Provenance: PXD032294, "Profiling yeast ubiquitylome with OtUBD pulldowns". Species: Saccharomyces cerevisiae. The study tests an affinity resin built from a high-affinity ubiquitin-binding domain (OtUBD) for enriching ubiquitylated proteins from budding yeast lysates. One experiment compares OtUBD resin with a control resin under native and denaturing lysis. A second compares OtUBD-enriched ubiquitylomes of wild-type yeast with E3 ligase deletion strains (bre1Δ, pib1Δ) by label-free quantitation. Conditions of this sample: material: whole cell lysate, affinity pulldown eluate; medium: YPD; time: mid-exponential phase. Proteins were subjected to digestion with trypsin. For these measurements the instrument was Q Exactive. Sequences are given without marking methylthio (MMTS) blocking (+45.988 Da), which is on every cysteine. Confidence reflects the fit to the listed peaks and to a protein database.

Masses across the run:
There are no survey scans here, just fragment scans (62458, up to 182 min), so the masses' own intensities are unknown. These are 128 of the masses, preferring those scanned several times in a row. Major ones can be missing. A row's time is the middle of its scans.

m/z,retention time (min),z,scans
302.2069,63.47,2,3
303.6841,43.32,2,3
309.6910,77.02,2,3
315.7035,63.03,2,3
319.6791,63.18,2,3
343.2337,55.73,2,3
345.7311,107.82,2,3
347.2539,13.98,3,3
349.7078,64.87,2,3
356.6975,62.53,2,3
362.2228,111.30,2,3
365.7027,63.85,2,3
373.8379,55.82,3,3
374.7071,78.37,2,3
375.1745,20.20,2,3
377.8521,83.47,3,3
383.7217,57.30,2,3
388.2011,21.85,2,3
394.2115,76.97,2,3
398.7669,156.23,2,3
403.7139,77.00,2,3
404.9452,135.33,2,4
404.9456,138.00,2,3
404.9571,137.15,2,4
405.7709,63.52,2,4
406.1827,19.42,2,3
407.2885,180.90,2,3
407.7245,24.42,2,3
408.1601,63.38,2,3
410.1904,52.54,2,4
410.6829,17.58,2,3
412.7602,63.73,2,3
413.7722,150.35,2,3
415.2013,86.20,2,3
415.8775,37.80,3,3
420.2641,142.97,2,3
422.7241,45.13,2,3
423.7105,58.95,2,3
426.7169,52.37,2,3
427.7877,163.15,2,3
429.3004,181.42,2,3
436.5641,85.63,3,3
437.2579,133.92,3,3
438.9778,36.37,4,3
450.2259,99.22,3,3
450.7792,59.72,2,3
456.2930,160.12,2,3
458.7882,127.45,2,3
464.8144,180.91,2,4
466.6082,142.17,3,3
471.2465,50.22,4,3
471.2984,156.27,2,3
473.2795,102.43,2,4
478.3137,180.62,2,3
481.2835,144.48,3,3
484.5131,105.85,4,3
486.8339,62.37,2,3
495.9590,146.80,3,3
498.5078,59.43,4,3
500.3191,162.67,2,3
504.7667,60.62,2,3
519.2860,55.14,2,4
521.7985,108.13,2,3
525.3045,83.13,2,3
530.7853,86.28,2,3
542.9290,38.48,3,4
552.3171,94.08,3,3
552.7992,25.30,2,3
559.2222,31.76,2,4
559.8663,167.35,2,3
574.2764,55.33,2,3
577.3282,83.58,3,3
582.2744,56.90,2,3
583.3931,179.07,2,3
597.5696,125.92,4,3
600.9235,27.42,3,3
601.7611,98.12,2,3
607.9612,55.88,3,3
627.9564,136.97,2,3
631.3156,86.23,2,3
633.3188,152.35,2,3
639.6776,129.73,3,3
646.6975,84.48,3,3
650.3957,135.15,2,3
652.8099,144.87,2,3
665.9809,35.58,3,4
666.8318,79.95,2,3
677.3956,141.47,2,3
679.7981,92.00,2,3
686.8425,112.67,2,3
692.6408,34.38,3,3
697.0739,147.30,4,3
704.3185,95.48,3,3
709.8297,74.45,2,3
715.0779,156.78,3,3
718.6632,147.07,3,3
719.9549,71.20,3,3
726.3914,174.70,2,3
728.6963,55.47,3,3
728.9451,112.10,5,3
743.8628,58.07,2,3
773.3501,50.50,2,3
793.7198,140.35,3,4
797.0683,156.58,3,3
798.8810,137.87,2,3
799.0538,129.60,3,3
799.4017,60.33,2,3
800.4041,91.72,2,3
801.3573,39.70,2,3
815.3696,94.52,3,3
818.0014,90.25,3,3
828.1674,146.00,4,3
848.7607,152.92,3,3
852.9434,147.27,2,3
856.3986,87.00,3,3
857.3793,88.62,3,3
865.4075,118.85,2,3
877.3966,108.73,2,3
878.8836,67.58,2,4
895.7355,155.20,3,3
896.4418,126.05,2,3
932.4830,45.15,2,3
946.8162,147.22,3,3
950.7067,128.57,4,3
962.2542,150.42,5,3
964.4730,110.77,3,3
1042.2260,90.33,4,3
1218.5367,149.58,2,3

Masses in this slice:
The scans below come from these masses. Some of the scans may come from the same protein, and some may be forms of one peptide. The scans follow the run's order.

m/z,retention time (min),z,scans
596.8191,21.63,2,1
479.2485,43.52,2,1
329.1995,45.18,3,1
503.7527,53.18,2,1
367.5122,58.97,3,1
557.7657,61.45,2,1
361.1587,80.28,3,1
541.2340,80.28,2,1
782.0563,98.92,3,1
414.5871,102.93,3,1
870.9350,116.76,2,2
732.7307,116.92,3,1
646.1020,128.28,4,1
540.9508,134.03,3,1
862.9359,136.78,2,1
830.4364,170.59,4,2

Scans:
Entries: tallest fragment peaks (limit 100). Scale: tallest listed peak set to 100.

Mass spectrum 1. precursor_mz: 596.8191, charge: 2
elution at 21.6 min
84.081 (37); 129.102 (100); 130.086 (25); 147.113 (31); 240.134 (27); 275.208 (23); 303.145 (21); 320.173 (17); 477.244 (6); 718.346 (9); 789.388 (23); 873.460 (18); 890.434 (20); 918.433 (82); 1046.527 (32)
Hits:
1. YRPETAAEKK - 99%
Protein: Large ribosomal subunit protein eL8A (RPL8A, P17076) (or a close relative)
Fragment matches:
| m/z | ion |
|---|---|
| 147.113 | y1 |
| 275.208 | y2 |
| 873.460 | y8 |
| 320.173 | b2 |
| 718.346 | b6 |
| 789.388 | b7 |
| 918.433 | b8 |
| 1046.527 | b9 |
| 129.102 | y1-H2O |
| 130.086 | y1-NH3 |
| 303.145 | b2-NH3 |
| 890.434 | a8 |
| 84.081 | imm(K-NH3) |

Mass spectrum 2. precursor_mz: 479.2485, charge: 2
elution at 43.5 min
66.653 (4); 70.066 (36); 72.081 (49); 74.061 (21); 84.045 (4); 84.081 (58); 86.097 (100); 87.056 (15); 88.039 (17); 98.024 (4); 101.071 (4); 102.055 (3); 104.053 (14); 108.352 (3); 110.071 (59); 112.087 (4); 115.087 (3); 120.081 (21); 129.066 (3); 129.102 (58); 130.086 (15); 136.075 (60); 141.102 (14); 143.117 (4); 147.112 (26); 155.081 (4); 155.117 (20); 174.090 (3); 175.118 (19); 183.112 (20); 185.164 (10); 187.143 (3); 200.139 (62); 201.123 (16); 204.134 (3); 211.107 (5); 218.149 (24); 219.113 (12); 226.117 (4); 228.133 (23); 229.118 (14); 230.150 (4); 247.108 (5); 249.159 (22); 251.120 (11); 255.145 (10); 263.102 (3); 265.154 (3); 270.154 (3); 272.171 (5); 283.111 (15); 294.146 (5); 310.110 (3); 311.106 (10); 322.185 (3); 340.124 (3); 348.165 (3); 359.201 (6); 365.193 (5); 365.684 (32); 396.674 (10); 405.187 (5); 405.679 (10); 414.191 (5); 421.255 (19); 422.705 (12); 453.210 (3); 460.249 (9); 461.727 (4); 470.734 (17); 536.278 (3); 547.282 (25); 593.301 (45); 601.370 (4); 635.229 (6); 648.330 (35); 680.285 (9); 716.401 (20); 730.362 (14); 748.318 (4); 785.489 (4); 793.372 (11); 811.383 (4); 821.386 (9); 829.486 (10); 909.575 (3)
Hits:
1. LNHGDVFR - 99%
Protein: Transmembrane 9 superfamily member 1 (EMP70, P32802)
Fragment matches:
| m/z | ion |
|---|---|
| 175.118 | y1 |
| 322.185 | y2 |
| 421.255 | y3 |
| 536.278 | y4 |
| 593.301 | y5 |
| 730.362 | y6 |
| 365.684 | y6++ |
| 422.705 | y7++ |
| 228.133 | b2 |
| 365.193 | b3 |
| 414.191 | y7-NH3++ |
| 211.107 | b2-NH3 |
| 348.165 | b3-NH3 |
| 405.187 | b4-NH3 |
| 200.139 | a2 |
| 470.734 | prec-NH3++ |
| 72.081 | imm(V) |
| 86.097 | imm(L/I) |
| 87.056 | imm(N) |
| 88.039 | imm(D) |
| 110.071 | imm(H) |
| 112.087 | imm(R-NH3) |
| 120.081 | imm(F) |

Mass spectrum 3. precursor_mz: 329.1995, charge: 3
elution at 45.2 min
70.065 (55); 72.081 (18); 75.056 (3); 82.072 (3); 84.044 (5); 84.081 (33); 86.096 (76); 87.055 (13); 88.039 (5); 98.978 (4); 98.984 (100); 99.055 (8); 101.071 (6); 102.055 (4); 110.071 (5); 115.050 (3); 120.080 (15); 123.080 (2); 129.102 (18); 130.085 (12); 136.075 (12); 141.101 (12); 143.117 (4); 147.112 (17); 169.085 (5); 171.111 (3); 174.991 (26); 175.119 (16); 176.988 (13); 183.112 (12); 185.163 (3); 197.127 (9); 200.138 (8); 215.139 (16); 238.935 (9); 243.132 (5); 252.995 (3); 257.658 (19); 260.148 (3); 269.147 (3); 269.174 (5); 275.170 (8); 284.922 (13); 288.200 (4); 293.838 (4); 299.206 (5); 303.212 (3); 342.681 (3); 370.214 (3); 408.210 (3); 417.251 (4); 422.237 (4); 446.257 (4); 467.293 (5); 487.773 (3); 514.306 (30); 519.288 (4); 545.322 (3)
Hits:
1. KVAPAPFGAK - 99%
Protein: Large ribosomal subunit protein eL8A (RPL8A, P17076) (or a close relative)
Fragment matches:
| m/z | ion |
|---|---|
| 147.112 | y1 |
| 275.170 | y3 |
| 422.237 | y4 |
| 519.288 | y5 |
| 260.148 | y5++ |
| 299.206 | b3 |
| 467.293 | b5 |
| 129.102 | y1-H2O |
| 130.085 | y1-NH3 |
| 200.138 | y2-H2O |
| 141.101 | b3-H2O++ |
| 70.065 | imm(P) |
| 72.081 | imm(V) |
| 84.081 | imm(K-NH3) |
| 120.080 | imm(F) |

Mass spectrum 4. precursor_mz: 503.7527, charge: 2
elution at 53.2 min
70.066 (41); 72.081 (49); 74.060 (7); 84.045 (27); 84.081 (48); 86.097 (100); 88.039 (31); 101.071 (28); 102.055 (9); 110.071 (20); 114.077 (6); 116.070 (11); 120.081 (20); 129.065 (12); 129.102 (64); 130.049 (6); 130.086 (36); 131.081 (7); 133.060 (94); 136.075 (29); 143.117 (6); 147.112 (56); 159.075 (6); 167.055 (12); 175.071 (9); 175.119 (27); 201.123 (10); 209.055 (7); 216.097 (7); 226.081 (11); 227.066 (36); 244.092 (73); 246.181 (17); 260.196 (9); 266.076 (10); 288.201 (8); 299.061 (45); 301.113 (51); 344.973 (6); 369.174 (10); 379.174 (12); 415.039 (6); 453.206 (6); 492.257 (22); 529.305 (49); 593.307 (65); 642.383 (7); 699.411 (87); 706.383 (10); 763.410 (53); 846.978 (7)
Hits:
1. DQGITLM[+15.9949]GR - 99%
Protein: Sec sixty-one protein homolog (SSH1, P38353)
Fragment matches:
| m/z | ion |
|---|---|
| 175.119 | y1 |
| 379.174 | y3 |
| 492.257 | y4 |
| 593.307 | y5 |
| 706.383 | y6 |
| 763.410 | y7 |
| 244.092 | b2 |
| 301.113 | b3 |
| 529.305 | y5-CH4SO |
| 699.411 | y7-CH4SO |
| 226.081 | b2-H2O |
| 227.066 | b2-NH3 |
| 88.039 | a1 |
| 216.097 | a2 |
| 74.060 | imm(T) |
| 84.045 | imm(Q-NH3) |
| 86.097 | imm(L/I) |
| 101.071 | imm(Q) |

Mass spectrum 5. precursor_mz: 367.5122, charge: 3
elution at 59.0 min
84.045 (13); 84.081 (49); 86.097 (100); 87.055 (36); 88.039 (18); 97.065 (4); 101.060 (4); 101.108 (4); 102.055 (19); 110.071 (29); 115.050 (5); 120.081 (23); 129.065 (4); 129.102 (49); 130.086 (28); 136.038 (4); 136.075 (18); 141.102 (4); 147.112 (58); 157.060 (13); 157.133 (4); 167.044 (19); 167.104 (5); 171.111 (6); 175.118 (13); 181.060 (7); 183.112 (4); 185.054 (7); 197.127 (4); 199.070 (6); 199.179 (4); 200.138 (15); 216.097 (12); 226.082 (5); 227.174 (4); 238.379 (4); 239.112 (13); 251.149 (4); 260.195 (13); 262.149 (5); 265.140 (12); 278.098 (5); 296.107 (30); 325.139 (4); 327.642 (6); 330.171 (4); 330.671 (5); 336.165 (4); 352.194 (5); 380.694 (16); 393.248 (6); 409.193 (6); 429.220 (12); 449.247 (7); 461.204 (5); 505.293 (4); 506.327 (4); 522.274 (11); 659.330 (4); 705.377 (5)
Hits:
1. NEPTHIICK - 99%
Protein: Sec sixty-one protein homolog (SSH1, P38353)
Fragment matches:
| m/z | ion |
|---|---|
| 147.112 | y1 |
| 296.107 | y2 |
| 409.193 | y3 |
| 522.274 | y4 |
| 659.330 | y5 |
| 330.171 | y5++ |
| 380.694 | y6++ |
| 429.220 | y7++ |
| 129.102 | y1-H2O |
| 130.086 | y1-NH3 |
| 278.098 | y2-H2O |
| 226.082 | b2-H2O |
| 87.055 | a1 |
| 216.097 | a2 |
| 199.179 | II-CO internal |
| 227.174 | II internal |
| 239.112 | TH internal |
| 251.149 | HI internal |
| 336.165 | PTH internal |
| 352.194 | THI internal |
| 449.247 | PTHI internal |
| 84.045 | imm(E-H2O) |
| 84.081 | imm(K-NH3) |
| 86.097 | imm(L/I) |
| 101.108 | imm(K) |
| 102.055 | imm(E) |
| 110.071 | imm(H) |

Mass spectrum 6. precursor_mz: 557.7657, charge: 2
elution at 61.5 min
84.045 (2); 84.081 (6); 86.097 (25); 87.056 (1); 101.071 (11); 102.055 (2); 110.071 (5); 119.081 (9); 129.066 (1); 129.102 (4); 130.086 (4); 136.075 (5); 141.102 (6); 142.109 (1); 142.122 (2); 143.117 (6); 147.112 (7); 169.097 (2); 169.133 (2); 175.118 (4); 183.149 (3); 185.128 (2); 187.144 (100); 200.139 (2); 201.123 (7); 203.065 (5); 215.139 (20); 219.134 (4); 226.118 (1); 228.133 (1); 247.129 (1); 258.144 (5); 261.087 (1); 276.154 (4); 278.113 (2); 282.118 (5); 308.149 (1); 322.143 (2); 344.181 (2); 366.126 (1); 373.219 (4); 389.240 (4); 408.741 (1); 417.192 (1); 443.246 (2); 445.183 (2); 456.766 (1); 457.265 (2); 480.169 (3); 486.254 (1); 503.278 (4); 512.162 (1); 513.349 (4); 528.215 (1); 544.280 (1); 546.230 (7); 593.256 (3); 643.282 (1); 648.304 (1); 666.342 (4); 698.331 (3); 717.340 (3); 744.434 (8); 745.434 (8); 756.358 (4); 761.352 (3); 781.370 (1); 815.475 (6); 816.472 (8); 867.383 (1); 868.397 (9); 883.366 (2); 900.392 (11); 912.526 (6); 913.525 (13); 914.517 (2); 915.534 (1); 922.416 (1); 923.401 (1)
Hits:
1. TIRSM[+15.9949]ESM[+15.9949]K - 75%
Protein: Centromere DNA-binding protein complex CBF3 subunit C (CTF13, P35203), if the peptide is right
Fragment matches:
| m/z | ion |
|---|---|
| 147.112 | y1 |
| 900.392 | y7 |
| 215.139 | b2 |
| 129.102 | y1-H2O |
| 130.086 | y1-NH3 |
| 593.256 | y5-CH4SO |
| 883.366 | y7-NH3 |
| 187.144 | a2 |
| 84.045 | imm(E-H2O) |
| 84.081 | imm(K-NH3) |
| 86.097 | imm(L/I) |
| 102.055 | imm(E) |

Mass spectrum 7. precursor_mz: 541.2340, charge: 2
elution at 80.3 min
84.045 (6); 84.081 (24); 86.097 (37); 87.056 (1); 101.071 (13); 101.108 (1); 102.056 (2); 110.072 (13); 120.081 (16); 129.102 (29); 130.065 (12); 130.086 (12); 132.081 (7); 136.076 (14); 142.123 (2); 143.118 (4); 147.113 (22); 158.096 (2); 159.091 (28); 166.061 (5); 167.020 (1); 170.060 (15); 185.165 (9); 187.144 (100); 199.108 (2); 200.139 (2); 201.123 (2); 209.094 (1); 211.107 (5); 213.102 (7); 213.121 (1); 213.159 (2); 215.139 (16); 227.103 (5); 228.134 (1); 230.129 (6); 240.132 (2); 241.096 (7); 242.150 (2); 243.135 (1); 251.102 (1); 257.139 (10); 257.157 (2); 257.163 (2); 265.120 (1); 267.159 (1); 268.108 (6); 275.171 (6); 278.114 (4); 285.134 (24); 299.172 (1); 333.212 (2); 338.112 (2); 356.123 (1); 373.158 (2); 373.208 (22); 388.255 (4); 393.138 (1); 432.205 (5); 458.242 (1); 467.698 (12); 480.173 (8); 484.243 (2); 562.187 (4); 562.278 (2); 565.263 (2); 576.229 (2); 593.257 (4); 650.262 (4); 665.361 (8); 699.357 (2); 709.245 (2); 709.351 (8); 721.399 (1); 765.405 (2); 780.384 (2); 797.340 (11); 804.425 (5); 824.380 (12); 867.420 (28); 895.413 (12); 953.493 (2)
Hits:
1. FHFCQPEK - 99%
Protein: Transmembrane 9 superfamily member 1 (EMP70, P32802)
Fragment matches:
| m/z | ion |
|---|---|
| 147.113 | y1 |
| 373.208 | y3 |
| 650.262 | y5 |
| 467.698 | y7++ |
| 285.134 | b2 |
| 432.205 | b3 |
| 129.102 | y1-H2O |
| 130.086 | y1-NH3 |
| 484.243 | y4-NH3 |
| 257.139 | a2 |
| 562.187 | HFCQ internal |
| 84.045 | imm(E-H2O) |
| 84.081 | imm(K-NH3) |
| 101.071 | imm(Q) |
| 101.108 | imm(K) |
| 102.056 | imm(E) |
| 110.072 | imm(H) |
| 120.081 | imm(F) |
Probably mixed in: WADFNDSVK (2+, m/z 541.25): y3 333.212, y6 709.351, y7 824.380, y8 895.413

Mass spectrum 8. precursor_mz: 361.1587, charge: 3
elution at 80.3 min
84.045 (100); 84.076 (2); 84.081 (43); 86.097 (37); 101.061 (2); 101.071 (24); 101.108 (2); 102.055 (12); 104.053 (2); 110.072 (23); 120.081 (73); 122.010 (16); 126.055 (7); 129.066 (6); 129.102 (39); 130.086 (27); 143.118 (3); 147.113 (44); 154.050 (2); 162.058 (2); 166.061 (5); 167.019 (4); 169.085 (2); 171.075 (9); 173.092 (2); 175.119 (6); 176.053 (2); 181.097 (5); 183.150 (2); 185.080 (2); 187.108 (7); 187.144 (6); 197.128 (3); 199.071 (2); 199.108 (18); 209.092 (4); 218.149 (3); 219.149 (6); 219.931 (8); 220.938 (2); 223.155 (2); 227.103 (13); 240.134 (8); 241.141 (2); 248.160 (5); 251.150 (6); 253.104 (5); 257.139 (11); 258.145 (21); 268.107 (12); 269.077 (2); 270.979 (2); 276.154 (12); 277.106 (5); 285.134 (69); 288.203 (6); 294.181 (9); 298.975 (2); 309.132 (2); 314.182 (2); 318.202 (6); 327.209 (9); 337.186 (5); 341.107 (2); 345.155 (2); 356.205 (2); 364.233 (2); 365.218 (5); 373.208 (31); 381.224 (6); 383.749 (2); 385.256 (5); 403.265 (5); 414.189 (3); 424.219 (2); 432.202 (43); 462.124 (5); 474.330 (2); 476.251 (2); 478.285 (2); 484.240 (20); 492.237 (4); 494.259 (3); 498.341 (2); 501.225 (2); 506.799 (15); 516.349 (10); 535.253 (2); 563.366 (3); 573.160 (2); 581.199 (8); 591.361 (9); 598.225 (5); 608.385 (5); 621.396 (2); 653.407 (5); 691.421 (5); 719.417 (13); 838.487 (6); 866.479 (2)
The same neutral mass as scan 7, in a different charge state and at about the same time. Shared peaks include that scan's b2, b3, y1 and y3.
Hits:
1. FHFCQPEK - 99%
Protein: Transmembrane 9 superfamily member 1 (EMP70, P32802)
Fragment matches:
| m/z | ion |
|---|---|
| 147.113 | y1 |
| 276.154 | y2 |
| 373.208 | y3 |
| 187.108 | y3++ |
| 285.134 | b2 |
| 432.202 | b3 |
| 581.199 | b4 |
| 129.102 | y1-H2O |
| 130.086 | y1-NH3 |
| 258.145 | y2-H2O |
| 484.240 | y4-NH3 |
| 414.189 | b3-H2O |
| 257.139 | a2 |
| 84.045 | imm(E-H2O) |
| 84.081 | imm(K-NH3) |
| 101.071 | imm(Q) |
| 101.108 | imm(K) |
| 102.055 | imm(E) |
| 110.072 | imm(H) |
| 120.081 | imm(F) |

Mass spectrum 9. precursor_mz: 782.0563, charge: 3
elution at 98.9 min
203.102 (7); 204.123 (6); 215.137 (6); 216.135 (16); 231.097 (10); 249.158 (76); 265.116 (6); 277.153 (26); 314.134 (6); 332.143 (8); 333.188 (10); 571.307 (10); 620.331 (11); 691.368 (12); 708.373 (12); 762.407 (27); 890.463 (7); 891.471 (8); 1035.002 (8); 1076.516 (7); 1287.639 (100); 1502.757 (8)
Hits:
1. YITETYASKPNWQAASSIASR - 90%
Protein: Superkiller protein 3 (SKI3, P17883)
Fragment matches:
| m/z | ion |
|---|---|
| 333.188 | y3 |
| 620.331 | y6 |
| 691.368 | y7 |
| 762.407 | y8 |
| 890.463 | y9 |
| 1287.639 | y12 |
| 708.373 | y13++ |
| 1502.757 | y14 |
| 277.153 | b2 |
| 1076.516 | b20-H2O++ |
| 249.158 | a2 |
| 203.102 | TE-CO internal |
| 215.137 | IT internal |
| 216.135 | SK internal |
| 231.097 | TE internal |
| 265.116 | TY internal |
| 314.134 | TET-H2O internal |
| 332.143 | TET internal |
| 891.471 | y9 isotope |

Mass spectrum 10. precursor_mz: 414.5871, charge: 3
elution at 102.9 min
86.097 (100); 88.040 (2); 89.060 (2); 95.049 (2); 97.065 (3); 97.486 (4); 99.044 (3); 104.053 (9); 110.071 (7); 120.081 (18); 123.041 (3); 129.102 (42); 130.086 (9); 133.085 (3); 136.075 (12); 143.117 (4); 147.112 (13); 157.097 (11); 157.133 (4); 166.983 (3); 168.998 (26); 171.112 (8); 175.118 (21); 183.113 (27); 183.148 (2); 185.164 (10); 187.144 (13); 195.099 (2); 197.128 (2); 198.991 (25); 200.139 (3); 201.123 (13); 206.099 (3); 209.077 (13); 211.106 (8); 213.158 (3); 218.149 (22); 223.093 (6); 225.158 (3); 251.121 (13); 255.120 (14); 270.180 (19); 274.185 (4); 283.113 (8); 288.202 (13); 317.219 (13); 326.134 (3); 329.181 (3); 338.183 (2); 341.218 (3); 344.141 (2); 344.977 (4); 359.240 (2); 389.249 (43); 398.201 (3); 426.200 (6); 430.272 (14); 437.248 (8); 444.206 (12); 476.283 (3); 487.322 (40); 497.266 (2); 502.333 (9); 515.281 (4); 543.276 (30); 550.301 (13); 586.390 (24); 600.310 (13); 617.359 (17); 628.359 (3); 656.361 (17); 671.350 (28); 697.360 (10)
Hits:
1. KAEDVLVGLVAK - 99%
Protein: Phosphatidylinositol 4-kinase STT4 (STT4, P37297)
Fragment matches:
| m/z | ion |
|---|---|
| 147.112 | y1 |
| 218.149 | y2 |
| 317.219 | y3 |
| 487.322 | y5 |
| 586.390 | y6 |
| 200.139 | b2 |
| 329.181 | b3 |
| 444.206 | b4 |
| 543.276 | b5 |
| 656.361 | b6 |
| 129.102 | y1-H2O |
| 130.086 | y1-NH3 |
| 201.123 | y2-NH3 |
| 183.113 | b2-NH3 |
| 426.200 | b4-H2O |
| 515.281 | a5 |
| 270.180 | LVG internal |
| 341.218 | GLVA internal |
| 86.097 | imm(L/I) |
| 88.040 | imm(D) |

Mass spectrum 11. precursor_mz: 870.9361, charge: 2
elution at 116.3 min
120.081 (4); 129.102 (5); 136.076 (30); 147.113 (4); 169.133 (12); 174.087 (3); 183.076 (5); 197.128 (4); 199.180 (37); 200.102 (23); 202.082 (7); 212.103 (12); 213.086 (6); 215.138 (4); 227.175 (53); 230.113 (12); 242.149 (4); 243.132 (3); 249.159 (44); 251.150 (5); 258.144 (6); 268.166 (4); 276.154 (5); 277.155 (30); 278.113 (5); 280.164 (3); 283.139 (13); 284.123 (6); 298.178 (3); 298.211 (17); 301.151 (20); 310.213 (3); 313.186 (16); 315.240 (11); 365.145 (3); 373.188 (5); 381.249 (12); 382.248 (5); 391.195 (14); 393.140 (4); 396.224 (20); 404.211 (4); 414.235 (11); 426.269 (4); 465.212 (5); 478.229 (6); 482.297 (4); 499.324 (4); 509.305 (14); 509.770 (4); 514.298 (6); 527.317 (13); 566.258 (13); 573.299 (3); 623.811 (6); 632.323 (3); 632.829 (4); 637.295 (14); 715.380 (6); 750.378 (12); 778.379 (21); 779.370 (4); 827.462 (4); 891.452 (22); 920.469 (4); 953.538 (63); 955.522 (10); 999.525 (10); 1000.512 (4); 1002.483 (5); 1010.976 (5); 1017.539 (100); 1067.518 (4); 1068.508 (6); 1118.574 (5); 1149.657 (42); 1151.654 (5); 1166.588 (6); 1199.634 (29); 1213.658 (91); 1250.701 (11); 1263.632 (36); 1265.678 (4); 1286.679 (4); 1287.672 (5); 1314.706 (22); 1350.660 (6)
Hits:
1. IYNSPFQLNM[+15.9949]LQEK - 99%
Protein: Transmembrane 9 superfamily member 1 (EMP70, P32802)
Fragment matches:
| m/z | ion |
|---|---|
| 147.113 | y1 |
| 276.154 | y2 |
| 404.211 | y3 |
| 778.379 | y6 |
| 891.452 | y7 |
| 1166.588 | y9 |
| 1263.632 | y10 |
| 632.323 | y10++ |
| 1350.660 | y11 |
| 277.155 | b2 |
| 391.195 | b3 |
| 478.229 | b4 |
| 129.102 | y1-H2O |
| 258.144 | y2-H2O |
| 827.462 | y7-CH4SO |
| 955.522 | y8-CH4SO |
| 1002.483 | y8-NH3 |
| 1199.634 | y10-CH4SO |
| 623.811 | y10-NH3++ |
| 1286.679 | y11-CH4SO |
| 373.188 | b3-H2O |
| 249.159 | a2 |
| 365.145 | YNS internal |
| 120.081 | imm(F) |
| 136.076 | imm(Y) |
| 632.829 | y10++ isotope |
| 1287.672 | y11-CH4SO isotope |

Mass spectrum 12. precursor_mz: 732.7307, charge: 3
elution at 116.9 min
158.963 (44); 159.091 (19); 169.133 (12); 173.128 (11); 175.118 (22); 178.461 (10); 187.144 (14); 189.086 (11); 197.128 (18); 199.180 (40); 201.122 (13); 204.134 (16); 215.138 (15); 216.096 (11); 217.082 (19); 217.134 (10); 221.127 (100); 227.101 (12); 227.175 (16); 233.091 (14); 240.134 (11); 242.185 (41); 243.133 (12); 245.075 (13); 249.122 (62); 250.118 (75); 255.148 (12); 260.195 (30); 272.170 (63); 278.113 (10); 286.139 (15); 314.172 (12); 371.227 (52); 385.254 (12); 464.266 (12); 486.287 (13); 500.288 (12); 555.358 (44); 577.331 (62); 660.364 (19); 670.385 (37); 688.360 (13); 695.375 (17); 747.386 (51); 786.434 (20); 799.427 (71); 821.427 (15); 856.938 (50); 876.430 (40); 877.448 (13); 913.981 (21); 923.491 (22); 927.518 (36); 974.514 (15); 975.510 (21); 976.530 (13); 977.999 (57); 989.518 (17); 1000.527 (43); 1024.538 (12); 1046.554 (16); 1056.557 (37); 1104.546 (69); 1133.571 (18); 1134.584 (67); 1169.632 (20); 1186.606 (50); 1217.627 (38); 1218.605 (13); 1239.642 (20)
Hits:
1. IKELAVDEELEKEDGLIPR - 99%
Protein: Nuclear protein localization protein 4 (NPL4, P33755)
Fragment matches:
| m/z | ion |
|---|---|
| 175.118 | y1 |
| 272.170 | y2 |
| 385.254 | y3 |
| 670.385 | y6 |
| 799.427 | y7 |
| 927.518 | y8 |
| 464.266 | y8++ |
| 1056.557 | y9 |
| 856.938 | y15++ |
| 977.999 | y17++ |
| 242.185 | b2 |
| 371.227 | b3 |
| 255.148 | y2-NH3 |
| 286.139 | AVD internal |
| 314.172 | ELA internal |

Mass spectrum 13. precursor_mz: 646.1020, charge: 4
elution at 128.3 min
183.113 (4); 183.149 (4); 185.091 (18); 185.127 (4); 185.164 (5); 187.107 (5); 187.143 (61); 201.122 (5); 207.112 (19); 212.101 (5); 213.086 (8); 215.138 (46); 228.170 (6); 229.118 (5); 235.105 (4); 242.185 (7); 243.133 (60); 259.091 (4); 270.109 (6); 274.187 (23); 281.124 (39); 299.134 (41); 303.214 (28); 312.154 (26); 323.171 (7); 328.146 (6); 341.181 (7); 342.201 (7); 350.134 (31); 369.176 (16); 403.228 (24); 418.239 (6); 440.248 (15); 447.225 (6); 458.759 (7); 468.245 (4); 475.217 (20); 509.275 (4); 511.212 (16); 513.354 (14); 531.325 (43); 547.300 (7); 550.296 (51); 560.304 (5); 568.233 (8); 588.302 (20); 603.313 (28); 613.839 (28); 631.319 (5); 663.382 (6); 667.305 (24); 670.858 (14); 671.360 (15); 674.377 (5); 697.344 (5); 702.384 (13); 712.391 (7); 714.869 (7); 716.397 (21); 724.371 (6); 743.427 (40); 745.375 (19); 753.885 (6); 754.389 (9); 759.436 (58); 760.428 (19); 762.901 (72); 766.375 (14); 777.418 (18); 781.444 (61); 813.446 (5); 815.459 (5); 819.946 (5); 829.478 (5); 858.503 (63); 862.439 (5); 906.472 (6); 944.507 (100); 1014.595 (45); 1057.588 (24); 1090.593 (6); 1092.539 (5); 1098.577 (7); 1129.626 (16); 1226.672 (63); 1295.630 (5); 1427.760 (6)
Hits:
1. IEVKPDVYLPSNPDGVVIDIDRK - 99%
Protein: Phosphatidylinositol 4-kinase STT4 (STT4, P37297)
Fragment matches:
| m/z | ion |
|---|---|
| 303.214 | y2 |
| 418.239 | y3 |
| 531.325 | y4 |
| 759.436 | y6 |
| 858.503 | y7 |
| 1014.595 | y9 |
| 1129.626 | y10 |
| 1226.672 | y11 |
| 613.839 | y11++ |
| 670.858 | y12++ |
| 1427.760 | y13 |
| 762.901 | y14++ |
| 243.133 | b2 |
| 342.201 | b3 |
| 781.444 | b7 |
| 944.507 | b8 |
| 1057.588 | b9 |
| 862.439 | b16++ |
| 754.389 | y14-NH3++ |
| 215.138 | a2 |
| 185.091 | PS internal |
| 201.122 | EV-CO internal |
| 212.101 | NP internal |
| 213.086 | PD internal |
| 228.170 | VK internal |
| 229.118 | EV internal |
| 270.109 | PDG internal |
| 281.124 | PSN-H2O internal |
| 299.134 | PSN internal |
| 312.154 | PDV internal |
| 341.181 | KPD internal |
| 369.176 | PDGV internal |
| 440.248 | VKPD internal |
| 468.245 | PDGVV internal |
| 475.217 | PDVY internal |
| 511.212 | PSNPD internal |
| 568.233 | PSNPDG internal |
| 588.302 | PDVYL internal |
| 671.360 | y12++ isotope |

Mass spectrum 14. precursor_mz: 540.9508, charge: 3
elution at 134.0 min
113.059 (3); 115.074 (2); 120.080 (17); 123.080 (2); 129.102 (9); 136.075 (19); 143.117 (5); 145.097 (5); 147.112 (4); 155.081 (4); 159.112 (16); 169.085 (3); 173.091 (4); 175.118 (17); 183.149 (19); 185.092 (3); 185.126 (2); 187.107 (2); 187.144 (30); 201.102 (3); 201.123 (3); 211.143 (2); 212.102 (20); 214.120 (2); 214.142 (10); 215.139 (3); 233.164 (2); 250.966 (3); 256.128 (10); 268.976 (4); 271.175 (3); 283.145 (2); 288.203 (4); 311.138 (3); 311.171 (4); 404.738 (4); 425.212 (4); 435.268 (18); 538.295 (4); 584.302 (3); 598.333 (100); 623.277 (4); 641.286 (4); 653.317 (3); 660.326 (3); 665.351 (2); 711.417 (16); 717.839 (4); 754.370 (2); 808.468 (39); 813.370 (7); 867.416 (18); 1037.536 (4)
Hits:
1. ATTPNVNDPIYFLR - 99%
Protein: Sec sixty-one protein homolog (SSH1, P38353)
Fragment matches:
| m/z | ion |
|---|---|
| 175.118 | y1 |
| 288.203 | y2 |
| 435.268 | y3 |
| 598.333 | y4 |
| 711.417 | y5 |
| 808.468 | y6 |
| 404.738 | y6++ |
| 1037.536 | y8 |
| 173.091 | b2 |
| 584.302 | b6 |
| 813.370 | b8 |
| 271.175 | y2-NH3 |
| 665.351 | y11-H2O++ |
| 155.081 | b2-H2O |
| 256.128 | b3-H2O |
| 145.097 | a2 |
| 183.149 | PI-CO internal |
| 211.143 | PI internal |
| 212.102 | PN internal |
| 214.120 | NV internal |
| 283.145 | YF-CO internal |
| 311.138 | YF internal |
| 311.171 | PNV internal |
| 425.212 | PNVN internal |
| 120.080 | imm(F) |
| 136.075 | imm(Y) |

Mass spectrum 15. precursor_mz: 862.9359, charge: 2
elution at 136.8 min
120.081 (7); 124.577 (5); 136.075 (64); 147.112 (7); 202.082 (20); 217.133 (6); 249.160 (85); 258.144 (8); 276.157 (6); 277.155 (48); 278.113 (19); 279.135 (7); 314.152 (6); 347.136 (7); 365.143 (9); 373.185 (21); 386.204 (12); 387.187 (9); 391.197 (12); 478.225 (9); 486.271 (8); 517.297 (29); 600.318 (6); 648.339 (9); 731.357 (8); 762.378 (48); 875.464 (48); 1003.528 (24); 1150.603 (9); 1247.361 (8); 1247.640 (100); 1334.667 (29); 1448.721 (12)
Compared with scan 11, the neutral mass is about 16.00 Da lighter. The peaks in common include that scan's b2, b3, b4, y1 and y2. Moved by the same mass: scan 11's y6 to 762.378, y7 to 875.464, y9 to 1150.603, y10 to 1247.640, y11 to 1334.667.
Hits:
1. IYNSPFQLNMLQEK - 99%
Protein: Transmembrane 9 superfamily member 1 (EMP70, P32802)
Fragment matches:
| m/z | ion |
|---|---|
| 147.112 | y1 |
| 276.157 | y2 |
| 517.297 | y4 |
| 648.339 | y5 |
| 762.378 | y6 |
| 875.464 | y7 |
| 1003.528 | y8 |
| 1150.603 | y9 |
| 1247.640 | y10 |
| 1334.667 | y11 |
| 1448.721 | y12 |
| 277.155 | b2 |
| 391.197 | b3 |
| 478.225 | b4 |
| 258.144 | y2-H2O |
| 386.204 | y3-H2O |
| 387.187 | y3-NH3 |
| 373.185 | b3-H2O |
| 249.160 | a2 |
| 202.082 | NS internal |
| 278.113 | YN internal |
| 347.136 | YNS-H2O internal |
| 365.143 | YNS internal |
| 486.271 | PFQL internal |
| 731.357 | PFQLNM internal |
| 120.081 | imm(F) |
| 136.075 | imm(Y) |

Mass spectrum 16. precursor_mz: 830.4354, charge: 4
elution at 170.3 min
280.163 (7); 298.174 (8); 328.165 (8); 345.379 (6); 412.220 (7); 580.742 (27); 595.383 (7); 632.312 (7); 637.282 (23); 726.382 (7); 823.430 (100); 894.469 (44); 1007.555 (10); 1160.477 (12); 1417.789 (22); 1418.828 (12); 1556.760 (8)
Hits:
1. IM[+15.9949]GHYENANNLLAVPTFPLSLLAPPTSFFK - 90%
Protein: Sec sixty-one protein homolog (SSH1, P38353)
Fragment matches:
| m/z | ion |
|---|---|
| 726.382 | y6 |
| 823.430 | y7 |
| 412.220 | y7++ |
| 894.469 | y8 |
| 1007.555 | y9 |
| 1160.477 | b10 |
| 580.742 | b10++ |
| 637.282 | b11++ |
| 1556.760 | b14 |
| 280.163 | VPT-H2O internal |
| 298.174 | VPT internal |
| 595.383 | PLSLLA internal |

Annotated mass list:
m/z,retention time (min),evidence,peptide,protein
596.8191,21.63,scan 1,YRPETAAEKK,RPL8A (or a close relative)
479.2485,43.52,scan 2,LNHGDVFR,EMP70
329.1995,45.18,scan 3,KVAPAPFGAK,RPL8A (or a close relative)
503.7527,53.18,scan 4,DQGITLM[+15.9949]GR,SSH1
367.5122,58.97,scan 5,NEPTHIICK,SSH1
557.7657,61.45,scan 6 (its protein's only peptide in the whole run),TIRSM[+15.9949]ESM[+15.9949]K (uncertain),"CTF13, if the peptide is right (rests on one peptide)"
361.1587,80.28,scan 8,FHFCQPEK,EMP70
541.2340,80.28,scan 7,FHFCQPEK,EMP70
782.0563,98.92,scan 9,YITETYASKPNWQAASSIASR,SKI3
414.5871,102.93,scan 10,KAEDVLVGLVAK,STT4
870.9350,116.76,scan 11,IYNSPFQLNM[+15.9949]LQEK,EMP70
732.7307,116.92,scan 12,IKELAVDEELEKEDGLIPR,NPL4
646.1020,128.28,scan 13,IEVKPDVYLPSNPDGVVIDIDRK,STT4
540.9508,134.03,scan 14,ATTPNVNDPIYFLR,SSH1
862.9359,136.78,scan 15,IYNSPFQLNMLQEK,EMP70
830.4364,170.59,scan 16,IM[+15.9949]GHYENANNLLAVPTFPLSLLAPPTSFFK,SSH1

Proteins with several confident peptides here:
- Scans 1 and 3: 2 peptides of Large ribosomal subunit protein eL8A (RPL8A, P17076). These scans cover residues 6-15 and 97-106 of its 256 residues. Each could also come from a close relative.
- Scans 2, 7, 8, 11 and 15: 3 peptides of Transmembrane 9 superfamily member 1 (EMP70, P32802). These scans cover residues 80-87, 104-117 and 354-361 of its 667 residues.
- Scans 4, 5, 14 and 16: 4 peptides of Sec sixty-one protein homolog (SSH1, P38353). These scans cover residues 56-69, 320-358 and 402-410 of its 490 residues.
- Scans 10 and 13: 2 peptides of Phosphatidylinositol 4-kinase STT4 (STT4, P37297). These scans cover residues 1381-1392 and 1582-1604 of its 1900 residues.